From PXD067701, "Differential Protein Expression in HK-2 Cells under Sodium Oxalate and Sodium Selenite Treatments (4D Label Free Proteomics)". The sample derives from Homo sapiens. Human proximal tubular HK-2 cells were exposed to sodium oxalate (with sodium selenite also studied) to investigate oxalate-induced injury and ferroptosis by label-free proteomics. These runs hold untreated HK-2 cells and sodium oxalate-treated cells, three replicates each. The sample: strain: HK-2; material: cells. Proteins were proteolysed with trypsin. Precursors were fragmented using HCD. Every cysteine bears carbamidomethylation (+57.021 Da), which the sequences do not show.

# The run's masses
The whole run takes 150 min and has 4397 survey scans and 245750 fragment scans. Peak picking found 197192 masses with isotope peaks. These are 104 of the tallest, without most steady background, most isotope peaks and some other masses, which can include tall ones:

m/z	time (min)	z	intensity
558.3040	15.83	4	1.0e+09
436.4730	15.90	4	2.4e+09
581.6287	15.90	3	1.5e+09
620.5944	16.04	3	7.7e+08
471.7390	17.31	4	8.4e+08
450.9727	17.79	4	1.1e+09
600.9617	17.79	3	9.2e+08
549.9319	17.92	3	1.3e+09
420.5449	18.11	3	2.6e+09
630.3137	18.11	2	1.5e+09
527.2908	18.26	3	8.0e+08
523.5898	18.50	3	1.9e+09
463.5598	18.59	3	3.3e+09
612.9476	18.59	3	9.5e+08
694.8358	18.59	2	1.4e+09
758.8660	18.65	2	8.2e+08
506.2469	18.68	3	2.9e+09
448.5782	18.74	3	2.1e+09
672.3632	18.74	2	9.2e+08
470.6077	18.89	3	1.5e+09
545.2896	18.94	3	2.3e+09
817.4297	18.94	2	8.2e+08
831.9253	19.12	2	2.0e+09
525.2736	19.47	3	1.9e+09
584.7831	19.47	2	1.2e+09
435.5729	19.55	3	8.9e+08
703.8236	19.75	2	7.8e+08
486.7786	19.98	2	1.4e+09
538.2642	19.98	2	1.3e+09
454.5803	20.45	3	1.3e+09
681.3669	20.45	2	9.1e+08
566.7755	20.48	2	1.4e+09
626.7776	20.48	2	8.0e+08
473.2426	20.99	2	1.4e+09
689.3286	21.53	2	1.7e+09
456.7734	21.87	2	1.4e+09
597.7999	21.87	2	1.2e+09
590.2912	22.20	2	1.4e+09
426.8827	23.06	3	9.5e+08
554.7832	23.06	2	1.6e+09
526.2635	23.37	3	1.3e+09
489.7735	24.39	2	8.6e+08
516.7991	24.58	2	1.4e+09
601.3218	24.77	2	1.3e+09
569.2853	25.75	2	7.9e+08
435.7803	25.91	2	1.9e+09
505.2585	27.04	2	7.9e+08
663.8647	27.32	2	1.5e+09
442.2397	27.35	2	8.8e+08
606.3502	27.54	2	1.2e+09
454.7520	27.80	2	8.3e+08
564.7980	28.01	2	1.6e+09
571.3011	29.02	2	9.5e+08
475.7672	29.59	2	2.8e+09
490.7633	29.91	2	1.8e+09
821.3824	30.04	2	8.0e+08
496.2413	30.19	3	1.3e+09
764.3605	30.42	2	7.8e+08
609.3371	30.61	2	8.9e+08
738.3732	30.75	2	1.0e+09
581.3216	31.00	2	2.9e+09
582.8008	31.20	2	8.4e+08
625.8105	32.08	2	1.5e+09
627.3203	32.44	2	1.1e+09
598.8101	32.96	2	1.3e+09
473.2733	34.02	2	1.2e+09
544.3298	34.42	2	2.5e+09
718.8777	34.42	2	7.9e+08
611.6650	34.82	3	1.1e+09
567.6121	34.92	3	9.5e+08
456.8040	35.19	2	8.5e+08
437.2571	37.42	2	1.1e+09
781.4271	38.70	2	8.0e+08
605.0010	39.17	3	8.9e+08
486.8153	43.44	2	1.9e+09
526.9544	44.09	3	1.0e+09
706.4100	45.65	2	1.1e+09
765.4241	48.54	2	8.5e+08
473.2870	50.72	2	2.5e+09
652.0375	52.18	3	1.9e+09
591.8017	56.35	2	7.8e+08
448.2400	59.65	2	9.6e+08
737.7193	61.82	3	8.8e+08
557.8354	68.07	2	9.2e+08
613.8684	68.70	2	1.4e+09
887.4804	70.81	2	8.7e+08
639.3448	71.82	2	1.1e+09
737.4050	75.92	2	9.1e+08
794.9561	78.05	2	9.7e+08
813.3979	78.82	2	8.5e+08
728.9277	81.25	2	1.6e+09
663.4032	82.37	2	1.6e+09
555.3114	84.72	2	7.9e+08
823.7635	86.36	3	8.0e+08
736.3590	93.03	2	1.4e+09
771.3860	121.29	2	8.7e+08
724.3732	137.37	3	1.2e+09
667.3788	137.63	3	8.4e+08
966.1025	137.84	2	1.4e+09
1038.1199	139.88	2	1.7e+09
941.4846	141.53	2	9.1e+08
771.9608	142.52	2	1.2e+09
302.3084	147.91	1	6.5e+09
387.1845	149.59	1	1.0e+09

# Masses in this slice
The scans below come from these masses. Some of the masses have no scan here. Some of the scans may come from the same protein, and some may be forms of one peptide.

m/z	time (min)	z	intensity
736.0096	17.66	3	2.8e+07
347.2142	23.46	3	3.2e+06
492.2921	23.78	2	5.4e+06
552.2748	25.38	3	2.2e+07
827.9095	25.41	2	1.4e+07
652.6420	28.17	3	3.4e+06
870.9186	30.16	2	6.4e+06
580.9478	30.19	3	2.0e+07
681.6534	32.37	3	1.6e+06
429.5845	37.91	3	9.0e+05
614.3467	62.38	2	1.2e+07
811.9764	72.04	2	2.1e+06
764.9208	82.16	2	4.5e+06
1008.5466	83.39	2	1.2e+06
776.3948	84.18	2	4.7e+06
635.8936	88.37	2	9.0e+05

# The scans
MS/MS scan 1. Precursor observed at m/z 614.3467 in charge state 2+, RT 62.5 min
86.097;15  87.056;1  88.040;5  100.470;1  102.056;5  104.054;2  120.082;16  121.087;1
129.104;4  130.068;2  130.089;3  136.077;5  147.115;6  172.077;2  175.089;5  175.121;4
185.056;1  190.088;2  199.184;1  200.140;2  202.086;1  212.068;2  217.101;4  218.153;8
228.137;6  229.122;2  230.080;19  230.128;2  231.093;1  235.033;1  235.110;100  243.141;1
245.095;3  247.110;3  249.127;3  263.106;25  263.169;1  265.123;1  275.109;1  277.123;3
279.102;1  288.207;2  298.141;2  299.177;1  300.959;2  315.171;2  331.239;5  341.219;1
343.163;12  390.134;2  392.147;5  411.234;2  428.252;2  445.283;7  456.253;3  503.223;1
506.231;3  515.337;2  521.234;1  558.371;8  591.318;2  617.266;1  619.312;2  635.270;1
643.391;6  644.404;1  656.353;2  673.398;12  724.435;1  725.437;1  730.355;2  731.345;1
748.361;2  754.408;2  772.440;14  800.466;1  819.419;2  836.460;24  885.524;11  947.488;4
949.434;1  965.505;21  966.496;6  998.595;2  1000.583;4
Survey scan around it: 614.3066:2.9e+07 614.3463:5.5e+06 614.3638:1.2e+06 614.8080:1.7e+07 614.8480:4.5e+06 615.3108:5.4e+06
Best match: DNLLEQNLIR
Reliability: 0.99
Also possible: none close
Source protein: 26S proteasome non-ATPase regulatory subunit 11 (PSMD11, O00231)
Assigned peaks: L/I immonium at 86.097; N immonium at 87.056; a1 at 88.040; E immonium at 102.056; y1 at 175.121; a2 at 202.086; b2-H2O at 212.068; b2 at 230.080; y2 at 288.207; a3 at 315.171; b3 at 343.163; b4 at 456.253; y4 at 515.337; y5 at 643.391; y6 at 772.440; y7 at 885.524; y8 at 998.595

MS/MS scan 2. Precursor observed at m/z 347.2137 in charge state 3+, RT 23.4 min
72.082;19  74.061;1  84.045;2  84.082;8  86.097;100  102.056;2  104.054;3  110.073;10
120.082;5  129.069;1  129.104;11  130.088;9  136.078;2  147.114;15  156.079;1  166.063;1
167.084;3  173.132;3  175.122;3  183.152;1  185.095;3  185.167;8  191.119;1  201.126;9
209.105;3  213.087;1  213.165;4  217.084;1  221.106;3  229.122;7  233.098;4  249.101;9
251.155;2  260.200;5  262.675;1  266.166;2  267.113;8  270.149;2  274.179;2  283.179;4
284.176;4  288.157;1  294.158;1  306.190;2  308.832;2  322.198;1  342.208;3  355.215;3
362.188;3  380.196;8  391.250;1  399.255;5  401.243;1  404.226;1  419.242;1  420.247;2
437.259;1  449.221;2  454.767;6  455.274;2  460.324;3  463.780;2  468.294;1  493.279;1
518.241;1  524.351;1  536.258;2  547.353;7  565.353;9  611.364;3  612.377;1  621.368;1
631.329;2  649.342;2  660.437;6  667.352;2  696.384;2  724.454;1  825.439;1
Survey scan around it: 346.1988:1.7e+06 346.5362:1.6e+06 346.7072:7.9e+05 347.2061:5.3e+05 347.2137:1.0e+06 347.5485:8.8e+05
Best match: IEHISSLIK
Reliability: 0.99
Also possible: none close
Source protein: 26S proteasome non-ATPase regulatory subunit 11 (PSMD11, O00231)
Assigned peaks: y1++ at 74.061; E-H2O immonium at 84.045; K-NH3 immonium at 84.082; L/I immonium at 86.097; E immonium at 102.056; H immonium at 110.073; y1-H2O at 129.104; y1-NH3 at 130.088; y1 at 147.114; int. IS-CO at 173.132; int. IS at 201.126; int. EH-H2O at 249.101; int. HI at 251.155; y2 at 260.200; int. EH at 267.113; int. ISS-H2O at 270.149; y5++ at 274.179; int. ISS at 288.157; b3-H2O at 362.188; b3 at 380.196; y7++ at 399.255; int. ISSL at 401.243; y8-H2O++ at 454.767; y4 at 460.324; y8++ at 463.780; b4 at 493.279; y5 at 547.353; b6-H2O at 649.342; y6 at 660.437; b6 at 667.352

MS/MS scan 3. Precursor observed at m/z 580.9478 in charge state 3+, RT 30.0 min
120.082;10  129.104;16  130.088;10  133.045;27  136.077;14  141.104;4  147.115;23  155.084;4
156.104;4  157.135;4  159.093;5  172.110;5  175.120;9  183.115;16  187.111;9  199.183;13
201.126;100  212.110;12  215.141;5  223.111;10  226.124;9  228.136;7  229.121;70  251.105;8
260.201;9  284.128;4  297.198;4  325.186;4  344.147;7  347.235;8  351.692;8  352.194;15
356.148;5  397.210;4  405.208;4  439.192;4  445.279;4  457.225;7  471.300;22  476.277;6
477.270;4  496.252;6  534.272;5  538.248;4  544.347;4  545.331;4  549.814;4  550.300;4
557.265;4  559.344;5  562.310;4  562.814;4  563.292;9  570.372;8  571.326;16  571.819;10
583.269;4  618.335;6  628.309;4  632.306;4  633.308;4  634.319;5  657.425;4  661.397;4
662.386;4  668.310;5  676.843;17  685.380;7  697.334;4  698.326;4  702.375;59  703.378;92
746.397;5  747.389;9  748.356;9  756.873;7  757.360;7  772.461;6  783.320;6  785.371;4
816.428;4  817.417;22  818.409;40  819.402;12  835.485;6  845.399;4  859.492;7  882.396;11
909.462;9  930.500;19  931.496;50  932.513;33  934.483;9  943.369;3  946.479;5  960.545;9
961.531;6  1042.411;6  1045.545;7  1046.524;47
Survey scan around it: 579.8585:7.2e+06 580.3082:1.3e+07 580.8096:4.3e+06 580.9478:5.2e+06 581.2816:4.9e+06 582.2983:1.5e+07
Best match: DICPSTHNMDVPNIK
Reliability: 0.99
Also possible: none close
Source protein: Eukaryotic translation initiation factor 5A-1 (EIF5A, P63241) (or a close relative)
Assigned peaks: y1-H2O at 129.104; y1-NH3 at 130.088; C(cam) immonium at 133.045; y1 at 147.115; a2 at 201.126; b2 at 229.121; y2 at 260.201; y8-NH3++ at 457.225; y4 at 471.300; y9++ at 534.272; y5 at 570.372; y11++ at 628.309; y12-NH3++ at 668.310; y12++ at 676.843; y6 at 685.380; y13-NH3++ at 748.356; y13++ at 756.873; y7 at 816.428; y8 at 930.500

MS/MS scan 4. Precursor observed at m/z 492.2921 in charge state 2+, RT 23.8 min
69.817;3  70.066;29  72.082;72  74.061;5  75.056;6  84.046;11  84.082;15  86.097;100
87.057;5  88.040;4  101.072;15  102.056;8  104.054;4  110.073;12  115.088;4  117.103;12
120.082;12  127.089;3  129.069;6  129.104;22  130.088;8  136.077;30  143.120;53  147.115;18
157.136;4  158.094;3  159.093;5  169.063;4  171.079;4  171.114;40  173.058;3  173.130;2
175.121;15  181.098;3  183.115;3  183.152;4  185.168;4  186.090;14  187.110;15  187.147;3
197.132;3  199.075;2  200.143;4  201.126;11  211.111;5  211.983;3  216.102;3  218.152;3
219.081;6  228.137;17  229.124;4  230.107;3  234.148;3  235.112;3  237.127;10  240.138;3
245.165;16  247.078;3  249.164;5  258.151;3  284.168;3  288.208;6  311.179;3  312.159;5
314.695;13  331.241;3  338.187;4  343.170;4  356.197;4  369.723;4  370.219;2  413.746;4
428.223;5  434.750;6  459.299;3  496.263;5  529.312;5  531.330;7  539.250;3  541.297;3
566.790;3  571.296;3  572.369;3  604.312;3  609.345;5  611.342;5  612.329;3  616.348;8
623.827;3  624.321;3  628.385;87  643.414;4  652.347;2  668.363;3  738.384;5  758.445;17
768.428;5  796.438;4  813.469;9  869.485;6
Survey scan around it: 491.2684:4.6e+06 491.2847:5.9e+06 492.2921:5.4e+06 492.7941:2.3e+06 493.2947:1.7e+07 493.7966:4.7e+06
Best match: GLGQPGSVLR
Reliability: 0.98
Also possible: none close
Source protein: Ribonuclease inhibitor (RNH1, P13489)
Assigned peaks: P immonium at 70.066; V immonium at 72.082; Q-NH3 immonium at 84.046; L/I immonium at 86.097; Q immonium at 101.072; a2 at 143.120; y1-NH3 at 158.094; b2 at 171.114; y1 at 175.121; int. GQ at 186.090; int. SV at 187.110; a3 at 200.143; b3 at 228.137; y2 at 288.208; y6++ at 314.695; b4-H2O at 338.187; b4 at 356.197; y7-H2O++ at 369.723; y5 at 531.330; y6 at 628.385; y8-NH3 at 796.438; y8 at 813.469

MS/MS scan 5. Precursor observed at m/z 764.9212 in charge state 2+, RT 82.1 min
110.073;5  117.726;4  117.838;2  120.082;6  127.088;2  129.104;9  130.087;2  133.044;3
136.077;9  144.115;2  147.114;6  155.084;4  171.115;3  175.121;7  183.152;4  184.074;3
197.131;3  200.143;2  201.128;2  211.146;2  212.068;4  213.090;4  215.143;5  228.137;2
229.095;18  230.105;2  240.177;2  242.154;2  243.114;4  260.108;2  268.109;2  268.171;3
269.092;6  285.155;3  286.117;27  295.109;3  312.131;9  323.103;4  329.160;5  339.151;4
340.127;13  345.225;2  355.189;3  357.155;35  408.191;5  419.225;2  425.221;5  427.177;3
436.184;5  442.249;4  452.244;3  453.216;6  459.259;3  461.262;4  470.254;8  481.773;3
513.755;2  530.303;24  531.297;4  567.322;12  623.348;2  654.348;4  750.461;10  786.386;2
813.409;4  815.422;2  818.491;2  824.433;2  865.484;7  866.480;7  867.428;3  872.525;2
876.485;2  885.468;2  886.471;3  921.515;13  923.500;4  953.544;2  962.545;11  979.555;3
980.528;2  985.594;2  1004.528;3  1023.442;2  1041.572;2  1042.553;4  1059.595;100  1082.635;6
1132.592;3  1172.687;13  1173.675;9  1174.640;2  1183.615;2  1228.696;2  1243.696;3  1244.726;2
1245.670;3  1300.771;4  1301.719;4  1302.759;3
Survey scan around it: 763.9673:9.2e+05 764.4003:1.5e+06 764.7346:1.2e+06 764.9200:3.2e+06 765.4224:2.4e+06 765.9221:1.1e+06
Best match: NNGALPPDLSYIVR
Reliability: 0.99
Also possible: none close
Source protein: Cytochrome c1, heme protein, mitochondrial (CYC1, P08574)
Assigned peaks: Y immonium at 136.077; y1 at 175.121; int. LP-CO at 183.152; int. LP at 211.146; b2-NH3 at 212.068; int. PD at 213.090; b2 at 229.095; int. GAL at 242.154; b3-H2O at 268.109; b3-NH3 at 269.092; b3 at 286.117; a4 at 329.160; b4-H2O at 339.151; b4-NH3 at 340.127; b4 at 357.155; b5-NH3 at 453.216; y8++ at 481.773; y9++ at 530.303; y6 at 750.461; y7 at 865.484; y7 13C at 866.480; y8 at 962.545; y9-H2O at 1041.572; y9-NH3 at 1042.553; y9 at 1059.595; y10 at 1172.687

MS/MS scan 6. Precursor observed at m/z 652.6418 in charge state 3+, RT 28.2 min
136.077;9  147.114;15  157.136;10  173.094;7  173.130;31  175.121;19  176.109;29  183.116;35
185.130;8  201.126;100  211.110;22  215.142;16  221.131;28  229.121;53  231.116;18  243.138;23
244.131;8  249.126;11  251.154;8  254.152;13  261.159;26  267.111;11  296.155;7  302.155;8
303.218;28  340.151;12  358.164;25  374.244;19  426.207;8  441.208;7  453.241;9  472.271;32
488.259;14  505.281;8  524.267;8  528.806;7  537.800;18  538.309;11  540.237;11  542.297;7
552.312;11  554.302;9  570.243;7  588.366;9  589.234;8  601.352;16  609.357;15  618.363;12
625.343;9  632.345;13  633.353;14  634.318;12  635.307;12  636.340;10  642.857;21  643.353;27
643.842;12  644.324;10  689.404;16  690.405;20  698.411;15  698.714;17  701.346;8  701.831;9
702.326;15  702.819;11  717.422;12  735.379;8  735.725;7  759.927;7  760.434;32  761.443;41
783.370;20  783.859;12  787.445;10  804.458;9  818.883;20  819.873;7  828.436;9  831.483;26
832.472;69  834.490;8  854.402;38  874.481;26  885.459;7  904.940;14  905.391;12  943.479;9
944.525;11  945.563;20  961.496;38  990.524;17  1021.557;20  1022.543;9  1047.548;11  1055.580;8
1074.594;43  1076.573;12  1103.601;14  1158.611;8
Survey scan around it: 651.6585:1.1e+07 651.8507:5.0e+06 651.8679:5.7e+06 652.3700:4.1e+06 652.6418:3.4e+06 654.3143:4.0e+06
Best match: FTAACCSHFSSVLAQNR
Reliability: 0.90
Also possible: none close
Source protein: Ribonuclease inhibitor (RNH1, P13489)
Assigned peaks: y1 at 175.121; a2 at 221.131; b2-H2O at 231.116; b2 at 249.126; b3-H2O at 302.155; y4 at 488.259; y5 at 601.352; y13++ at 783.370; y7 at 787.445; y14++ at 818.883; y15++ at 854.402; y8 at 874.481; y9 at 1021.557; y10 at 1158.611

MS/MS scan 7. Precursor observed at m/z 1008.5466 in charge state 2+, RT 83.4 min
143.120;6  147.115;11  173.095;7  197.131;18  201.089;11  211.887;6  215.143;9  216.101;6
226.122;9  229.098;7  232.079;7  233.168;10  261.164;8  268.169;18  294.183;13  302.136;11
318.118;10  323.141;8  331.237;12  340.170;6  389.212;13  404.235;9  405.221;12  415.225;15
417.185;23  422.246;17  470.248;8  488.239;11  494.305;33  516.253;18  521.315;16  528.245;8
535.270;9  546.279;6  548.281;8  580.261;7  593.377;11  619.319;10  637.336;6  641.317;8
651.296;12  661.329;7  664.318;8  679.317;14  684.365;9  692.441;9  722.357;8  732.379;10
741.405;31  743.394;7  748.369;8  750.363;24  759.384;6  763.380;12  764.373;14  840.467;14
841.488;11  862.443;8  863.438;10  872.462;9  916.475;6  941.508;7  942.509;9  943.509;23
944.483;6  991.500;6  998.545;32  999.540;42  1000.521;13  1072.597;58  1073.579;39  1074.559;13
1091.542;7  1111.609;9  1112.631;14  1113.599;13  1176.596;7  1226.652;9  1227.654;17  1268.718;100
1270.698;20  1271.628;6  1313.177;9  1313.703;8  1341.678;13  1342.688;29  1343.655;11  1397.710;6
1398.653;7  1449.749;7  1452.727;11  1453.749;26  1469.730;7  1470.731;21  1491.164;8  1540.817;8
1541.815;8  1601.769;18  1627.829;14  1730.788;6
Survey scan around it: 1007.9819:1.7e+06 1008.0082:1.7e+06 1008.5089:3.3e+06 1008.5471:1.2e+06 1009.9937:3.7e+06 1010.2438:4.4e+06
Best match: FIQSSGQPVPLVVESCIR
Reliability: 0.99
Also possible: none close
Source protein: Rho GTPase-activating protein 4 (ARHGAP4, P98171)
Assigned peaks: a2 at 233.168; b2 at 261.164; int. PVP at 294.183; b3 at 389.212; int. QPVP at 422.246; y4 at 535.270; y5 at 664.318; b7 at 748.369; y6 at 763.380; y7 at 862.443; b9 at 944.483; parent-H2O++ at 999.540; y9 at 1072.597; y11 at 1268.718; y14 at 1540.817; y14 13C at 1541.815; y15 at 1627.829

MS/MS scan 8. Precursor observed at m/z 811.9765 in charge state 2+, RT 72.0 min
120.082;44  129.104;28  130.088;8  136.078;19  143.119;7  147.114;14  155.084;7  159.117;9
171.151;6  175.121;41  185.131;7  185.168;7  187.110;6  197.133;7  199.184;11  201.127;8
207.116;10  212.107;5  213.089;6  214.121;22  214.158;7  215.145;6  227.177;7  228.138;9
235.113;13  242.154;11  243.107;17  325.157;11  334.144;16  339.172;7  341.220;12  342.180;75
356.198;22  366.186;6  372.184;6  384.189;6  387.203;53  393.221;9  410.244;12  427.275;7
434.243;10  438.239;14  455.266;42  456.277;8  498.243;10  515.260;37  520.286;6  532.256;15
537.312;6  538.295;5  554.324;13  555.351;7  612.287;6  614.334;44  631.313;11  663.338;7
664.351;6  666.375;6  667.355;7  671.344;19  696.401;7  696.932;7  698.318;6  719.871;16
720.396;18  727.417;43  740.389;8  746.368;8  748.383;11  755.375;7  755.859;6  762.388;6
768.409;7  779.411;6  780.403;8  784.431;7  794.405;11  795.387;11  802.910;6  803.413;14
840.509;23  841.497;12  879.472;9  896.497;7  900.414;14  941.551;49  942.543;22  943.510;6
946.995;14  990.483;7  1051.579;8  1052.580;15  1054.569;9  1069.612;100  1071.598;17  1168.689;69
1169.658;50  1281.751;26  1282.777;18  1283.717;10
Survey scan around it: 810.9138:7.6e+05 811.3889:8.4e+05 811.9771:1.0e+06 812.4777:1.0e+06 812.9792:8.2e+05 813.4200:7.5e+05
Best match: VNQLVQTLIVQPDR
Reliability: 0.99
Also possible: none close
Source protein: Rho GTPase-activating protein 4 (ARHGAP4, P98171)
Assigned peaks: y1 at 175.121; int. LI-CO at 199.184; int. PD at 213.089; b2 at 214.121; int. QL-CO at 214.158; int. LI at 227.177; int. VQ at 228.138; int. QL at 242.154; b3-NH3 at 325.157; int. QLV at 341.220; b3 at 342.180; int. NQL at 356.198; y3 at 387.203; b4-NH3 at 438.239; b4 at 455.266; y4-NH3 at 498.243; y4 at 515.260; b5-NH3 at 537.312; y5 at 614.334; y6 at 727.417; y7 at 840.509; y8 at 941.551; y9-NH3 at 1052.580; y9 at 1069.612; y10 at 1168.689; y11 at 1281.751

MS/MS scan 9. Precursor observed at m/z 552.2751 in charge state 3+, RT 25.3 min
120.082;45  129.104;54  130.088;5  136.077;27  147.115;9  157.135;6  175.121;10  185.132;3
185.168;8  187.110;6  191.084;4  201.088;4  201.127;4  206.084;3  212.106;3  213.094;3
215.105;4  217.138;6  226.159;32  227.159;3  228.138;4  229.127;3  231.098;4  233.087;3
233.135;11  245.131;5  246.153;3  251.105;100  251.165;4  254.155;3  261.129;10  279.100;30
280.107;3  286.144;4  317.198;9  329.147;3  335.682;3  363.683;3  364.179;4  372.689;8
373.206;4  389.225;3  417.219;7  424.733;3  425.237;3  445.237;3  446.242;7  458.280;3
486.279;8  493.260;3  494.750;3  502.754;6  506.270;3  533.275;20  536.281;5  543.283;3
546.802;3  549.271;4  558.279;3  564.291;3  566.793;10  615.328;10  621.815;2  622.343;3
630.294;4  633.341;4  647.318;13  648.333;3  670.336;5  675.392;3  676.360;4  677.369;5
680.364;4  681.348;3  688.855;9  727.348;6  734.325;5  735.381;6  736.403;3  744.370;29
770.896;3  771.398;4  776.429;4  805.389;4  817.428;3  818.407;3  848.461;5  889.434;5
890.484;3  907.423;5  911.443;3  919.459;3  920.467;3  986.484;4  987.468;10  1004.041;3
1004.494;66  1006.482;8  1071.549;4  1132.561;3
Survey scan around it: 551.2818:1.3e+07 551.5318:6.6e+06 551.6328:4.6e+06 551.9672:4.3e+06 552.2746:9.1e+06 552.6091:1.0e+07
Best match: DYFPKPYPNSEAAR
Reliability: 0.99
Also possible: none close
Source protein: Cytochrome c1, heme protein, mitochondrial (CYC1, P08574)
Assigned peaks: F immonium at 120.082; Y immonium at 136.077; y1 at 175.121; int. EA at 201.088; int. PN at 212.106; y4-NH3++ at 215.105; int. FP-CO at 217.138; int. PK at 226.159; y2-NH3 at 229.127; int. FP at 245.131; y2 at 246.153; a2 at 251.105; b2 at 279.100; y3 at 317.198; y7-H2O++ at 363.683; y7-NH3++ at 364.179; y7++ at 372.689; int. KPY at 389.225; y4 at 446.242; int. PKPY at 486.279; y9++ at 502.754; y5 at 533.275; y10-NH3++ at 558.279; y10++ at 566.793; y11++ at 615.328; y6-NH3 at 630.294; y6 at 647.318; y12++ at 688.855; y7-NH3 at 727.348; y7 at 744.370; y8-H2O at 889.434; y8 at 907.423; b7 at 911.443; y9-H2O at 986.484; y9-NH3 at 987.468; y9 at 1004.494; y10 at 1132.561

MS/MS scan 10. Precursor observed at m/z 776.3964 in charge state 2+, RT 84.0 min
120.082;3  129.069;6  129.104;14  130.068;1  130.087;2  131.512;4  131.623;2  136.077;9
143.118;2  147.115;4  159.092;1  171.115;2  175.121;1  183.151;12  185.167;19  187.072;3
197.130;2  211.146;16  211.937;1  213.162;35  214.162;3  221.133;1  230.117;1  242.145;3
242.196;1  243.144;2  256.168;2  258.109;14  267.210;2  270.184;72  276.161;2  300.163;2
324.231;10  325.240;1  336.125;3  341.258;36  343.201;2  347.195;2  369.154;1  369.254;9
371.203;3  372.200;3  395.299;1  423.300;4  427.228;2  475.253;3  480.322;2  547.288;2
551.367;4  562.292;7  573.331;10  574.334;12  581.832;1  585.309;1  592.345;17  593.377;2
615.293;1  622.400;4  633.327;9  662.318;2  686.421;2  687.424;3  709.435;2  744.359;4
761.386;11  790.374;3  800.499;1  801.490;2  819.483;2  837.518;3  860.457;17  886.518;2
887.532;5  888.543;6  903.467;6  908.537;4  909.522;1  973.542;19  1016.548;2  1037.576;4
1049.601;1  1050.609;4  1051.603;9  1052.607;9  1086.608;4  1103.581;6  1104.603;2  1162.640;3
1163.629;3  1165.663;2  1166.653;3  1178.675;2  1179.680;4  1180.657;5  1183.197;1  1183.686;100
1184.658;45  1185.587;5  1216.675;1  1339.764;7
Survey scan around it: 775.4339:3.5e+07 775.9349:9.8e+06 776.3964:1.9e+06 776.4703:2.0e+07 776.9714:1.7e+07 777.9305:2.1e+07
Best match: DGYLSLLQDSGEVR
Reliability: 0.70
Also possible: none close
Source protein: Eukaryotic translation initiation factor 5A-1 (EIF5A, P63241), if the peptide is right
Assigned peaks: Y immonium at 136.077; y1 at 175.121; b3 at 336.125; y5 at 547.288; y6 at 662.318; y7 at 790.374; y8 at 903.467; y9 at 1016.548; y10 at 1103.581; y11 at 1216.675

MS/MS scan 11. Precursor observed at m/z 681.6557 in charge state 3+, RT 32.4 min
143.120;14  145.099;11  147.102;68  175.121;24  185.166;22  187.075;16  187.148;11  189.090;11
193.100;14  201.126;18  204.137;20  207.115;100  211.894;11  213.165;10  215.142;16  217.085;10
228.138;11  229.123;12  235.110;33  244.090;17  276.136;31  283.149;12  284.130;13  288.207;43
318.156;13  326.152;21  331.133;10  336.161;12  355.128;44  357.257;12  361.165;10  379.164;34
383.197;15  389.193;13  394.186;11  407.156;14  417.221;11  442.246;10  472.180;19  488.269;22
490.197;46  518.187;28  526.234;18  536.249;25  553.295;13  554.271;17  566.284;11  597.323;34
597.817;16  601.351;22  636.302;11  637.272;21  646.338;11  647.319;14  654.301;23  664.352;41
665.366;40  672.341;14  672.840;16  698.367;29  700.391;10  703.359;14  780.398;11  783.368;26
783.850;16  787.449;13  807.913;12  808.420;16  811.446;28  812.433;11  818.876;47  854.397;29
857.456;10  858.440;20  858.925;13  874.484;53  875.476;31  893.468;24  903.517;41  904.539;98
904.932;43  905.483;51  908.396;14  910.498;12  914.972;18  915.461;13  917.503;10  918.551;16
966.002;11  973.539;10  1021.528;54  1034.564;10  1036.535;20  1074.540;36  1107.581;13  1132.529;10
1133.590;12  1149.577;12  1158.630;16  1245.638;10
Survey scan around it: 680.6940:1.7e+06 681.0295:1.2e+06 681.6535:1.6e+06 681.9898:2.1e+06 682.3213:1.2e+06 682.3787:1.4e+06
Relative to scan 6, the neutral mass is about 87.04 Da heavier. The peaks in common include that scan's y1, y4, y5, y7, y8, y13++, y14++ and y15++. Moved by the same mass: scan 6's b2 to 336.161 (b3 here), y10 to 1245.638 (y11 here).
Best match: SFTAACCSHFSSVLAQNR
Reliability: 0.99
Also possible: none close
Source protein: Ribonuclease inhibitor (RNH1, P13489)
Assigned peaks: y1 at 175.121; a2 at 207.115; b2 at 235.110; b3 at 336.161; y3 at 417.221; y4 at 488.269; y5 at 601.351; y13++ at 783.368; y7 at 787.449; y14++ at 818.876; y15++ at 854.397; y8-NH3 at 857.456; y8 at 874.484; y16++ at 904.932; y11 at 1245.638

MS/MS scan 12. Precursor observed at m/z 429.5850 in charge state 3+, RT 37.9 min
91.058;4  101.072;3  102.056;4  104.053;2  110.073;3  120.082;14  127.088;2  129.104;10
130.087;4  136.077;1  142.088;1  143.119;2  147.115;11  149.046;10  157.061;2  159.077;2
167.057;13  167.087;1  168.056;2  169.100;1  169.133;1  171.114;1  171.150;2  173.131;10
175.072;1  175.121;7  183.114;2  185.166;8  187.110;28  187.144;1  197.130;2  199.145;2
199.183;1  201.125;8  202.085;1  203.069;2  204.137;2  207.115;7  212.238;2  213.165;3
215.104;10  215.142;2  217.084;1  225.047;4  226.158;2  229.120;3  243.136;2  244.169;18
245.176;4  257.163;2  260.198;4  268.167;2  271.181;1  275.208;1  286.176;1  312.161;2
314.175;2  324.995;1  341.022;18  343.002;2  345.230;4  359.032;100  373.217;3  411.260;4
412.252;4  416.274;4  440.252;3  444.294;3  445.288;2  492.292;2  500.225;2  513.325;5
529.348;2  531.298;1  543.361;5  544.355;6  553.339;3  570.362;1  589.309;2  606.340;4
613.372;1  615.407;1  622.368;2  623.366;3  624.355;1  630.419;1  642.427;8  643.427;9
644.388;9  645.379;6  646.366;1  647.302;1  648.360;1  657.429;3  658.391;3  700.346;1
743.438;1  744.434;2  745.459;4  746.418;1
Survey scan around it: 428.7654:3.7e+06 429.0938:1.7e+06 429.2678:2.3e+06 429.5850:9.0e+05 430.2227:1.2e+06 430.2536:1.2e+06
Best match: KPVDLQNFGLR
Reliability: 0.80
Also possible: none close
Source protein: SWI/SNF complex subunit SMARCC1 (SMARCC1, Q92922), if the peptide is right
Assigned peaks: Q immonium at 101.072; F immonium at 120.082; y1 at 175.121; b2 at 226.158; b5-H2O++ at 268.167; y2-NH3 at 271.181; y3 at 345.230; b4 at 440.252; y4 at 492.292; y9++ at 531.298; b5 at 553.339; y5-NH3 at 589.309; y5 at 606.340

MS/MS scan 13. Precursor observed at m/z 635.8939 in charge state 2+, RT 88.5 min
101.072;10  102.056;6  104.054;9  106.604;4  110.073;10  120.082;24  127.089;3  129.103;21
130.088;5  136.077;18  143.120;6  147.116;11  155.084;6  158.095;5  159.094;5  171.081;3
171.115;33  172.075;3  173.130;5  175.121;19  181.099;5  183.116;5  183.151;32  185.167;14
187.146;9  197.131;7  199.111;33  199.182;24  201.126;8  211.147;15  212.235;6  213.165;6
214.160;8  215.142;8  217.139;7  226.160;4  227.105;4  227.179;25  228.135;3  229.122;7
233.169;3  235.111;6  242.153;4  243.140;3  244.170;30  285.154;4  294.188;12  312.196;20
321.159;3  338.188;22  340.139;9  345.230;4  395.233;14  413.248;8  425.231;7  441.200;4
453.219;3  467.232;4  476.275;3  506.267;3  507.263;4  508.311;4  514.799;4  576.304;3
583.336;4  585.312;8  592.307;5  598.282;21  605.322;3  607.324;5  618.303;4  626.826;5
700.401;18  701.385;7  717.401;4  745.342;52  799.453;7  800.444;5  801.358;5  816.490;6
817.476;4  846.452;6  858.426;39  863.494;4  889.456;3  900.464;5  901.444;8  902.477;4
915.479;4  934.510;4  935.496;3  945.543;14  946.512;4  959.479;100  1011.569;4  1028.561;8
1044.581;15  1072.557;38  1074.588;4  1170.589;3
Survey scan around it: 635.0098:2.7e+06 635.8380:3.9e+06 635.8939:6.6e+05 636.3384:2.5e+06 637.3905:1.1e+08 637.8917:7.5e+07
Best match: LLVEVQLLESK
Reliability: 0.60
Also possible: none close
Source protein: 26S proteasome non-ATPase regulatory subunit 11 (PSMD11, O00231), if the peptide is right
Assigned peaks: Q immonium at 101.072; E immonium at 102.056; y1-H2O at 129.103; y1-NH3 at 130.088; y1 at 147.116; a2 at 199.182; b2 at 227.179; y4 at 476.275; y6-NH3 at 700.401; y6 at 717.401; y7-NH3 at 799.453; y7 at 816.490; y8 at 945.543; y9 at 1044.581

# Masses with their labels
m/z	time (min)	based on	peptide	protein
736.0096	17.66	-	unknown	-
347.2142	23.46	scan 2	IEHISSLIK	PSMD11
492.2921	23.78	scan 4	GLGQPGSVLR	RNH1
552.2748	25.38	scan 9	DYFPKPYPNSEAAR	CYC1
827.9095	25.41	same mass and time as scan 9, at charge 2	DYFPKPYPNSEAAR	CYC1
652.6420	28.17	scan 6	FTAACCSHFSSVLAQNR	RNH1
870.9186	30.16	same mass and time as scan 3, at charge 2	DICPSTHNMDVPNIK	EIF5A (or a close relative)
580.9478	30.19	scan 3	DICPSTHNMDVPNIK	EIF5A (or a close relative)
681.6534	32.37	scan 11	SFTAACCSHFSSVLAQNR	RNH1
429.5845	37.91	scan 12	KPVDLQNFGLR (uncertain)	SMARCC1, if the peptide is right
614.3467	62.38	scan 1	DNLLEQNLIR	PSMD11
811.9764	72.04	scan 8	VNQLVQTLIVQPDR	ARHGAP4
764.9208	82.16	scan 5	NNGALPPDLSYIVR	CYC1
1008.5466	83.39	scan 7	FIQSSGQPVPLVVESCIR	ARHGAP4
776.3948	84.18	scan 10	DGYLSLLQDSGEVR (uncertain)	EIF5A, if the peptide is right
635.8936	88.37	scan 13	LLVEVQLLESK (uncertain)	PSMD11, if the peptide is right

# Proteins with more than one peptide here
- Scans 1 and 2: 2 peptides of 26S proteasome non-ATPase regulatory subunit 11 (PSMD11, O00231). These scans cover residues 328-337 and 347-355 of its 422 residues. Scan 13 may belong here too.
- Scans 4, 6 and 11: 3 peptides of Ribonuclease inhibitor (RNH1, P13489). These scans cover residues 324-341 and 364-373 of its 461 residues.
- Scans 5 and 9: 2 peptides of Cytochrome c1, heme protein, mitochondrial (CYC1, P08574). These scans cover residues 173-186 and 189-202 of its 325 residues.
- Scans 7 and 8: 2 peptides of Rho GTPase-activating protein 4 (ARHGAP4, P98171). These scans cover residues 512-529 and 680-693 of its 946 residues.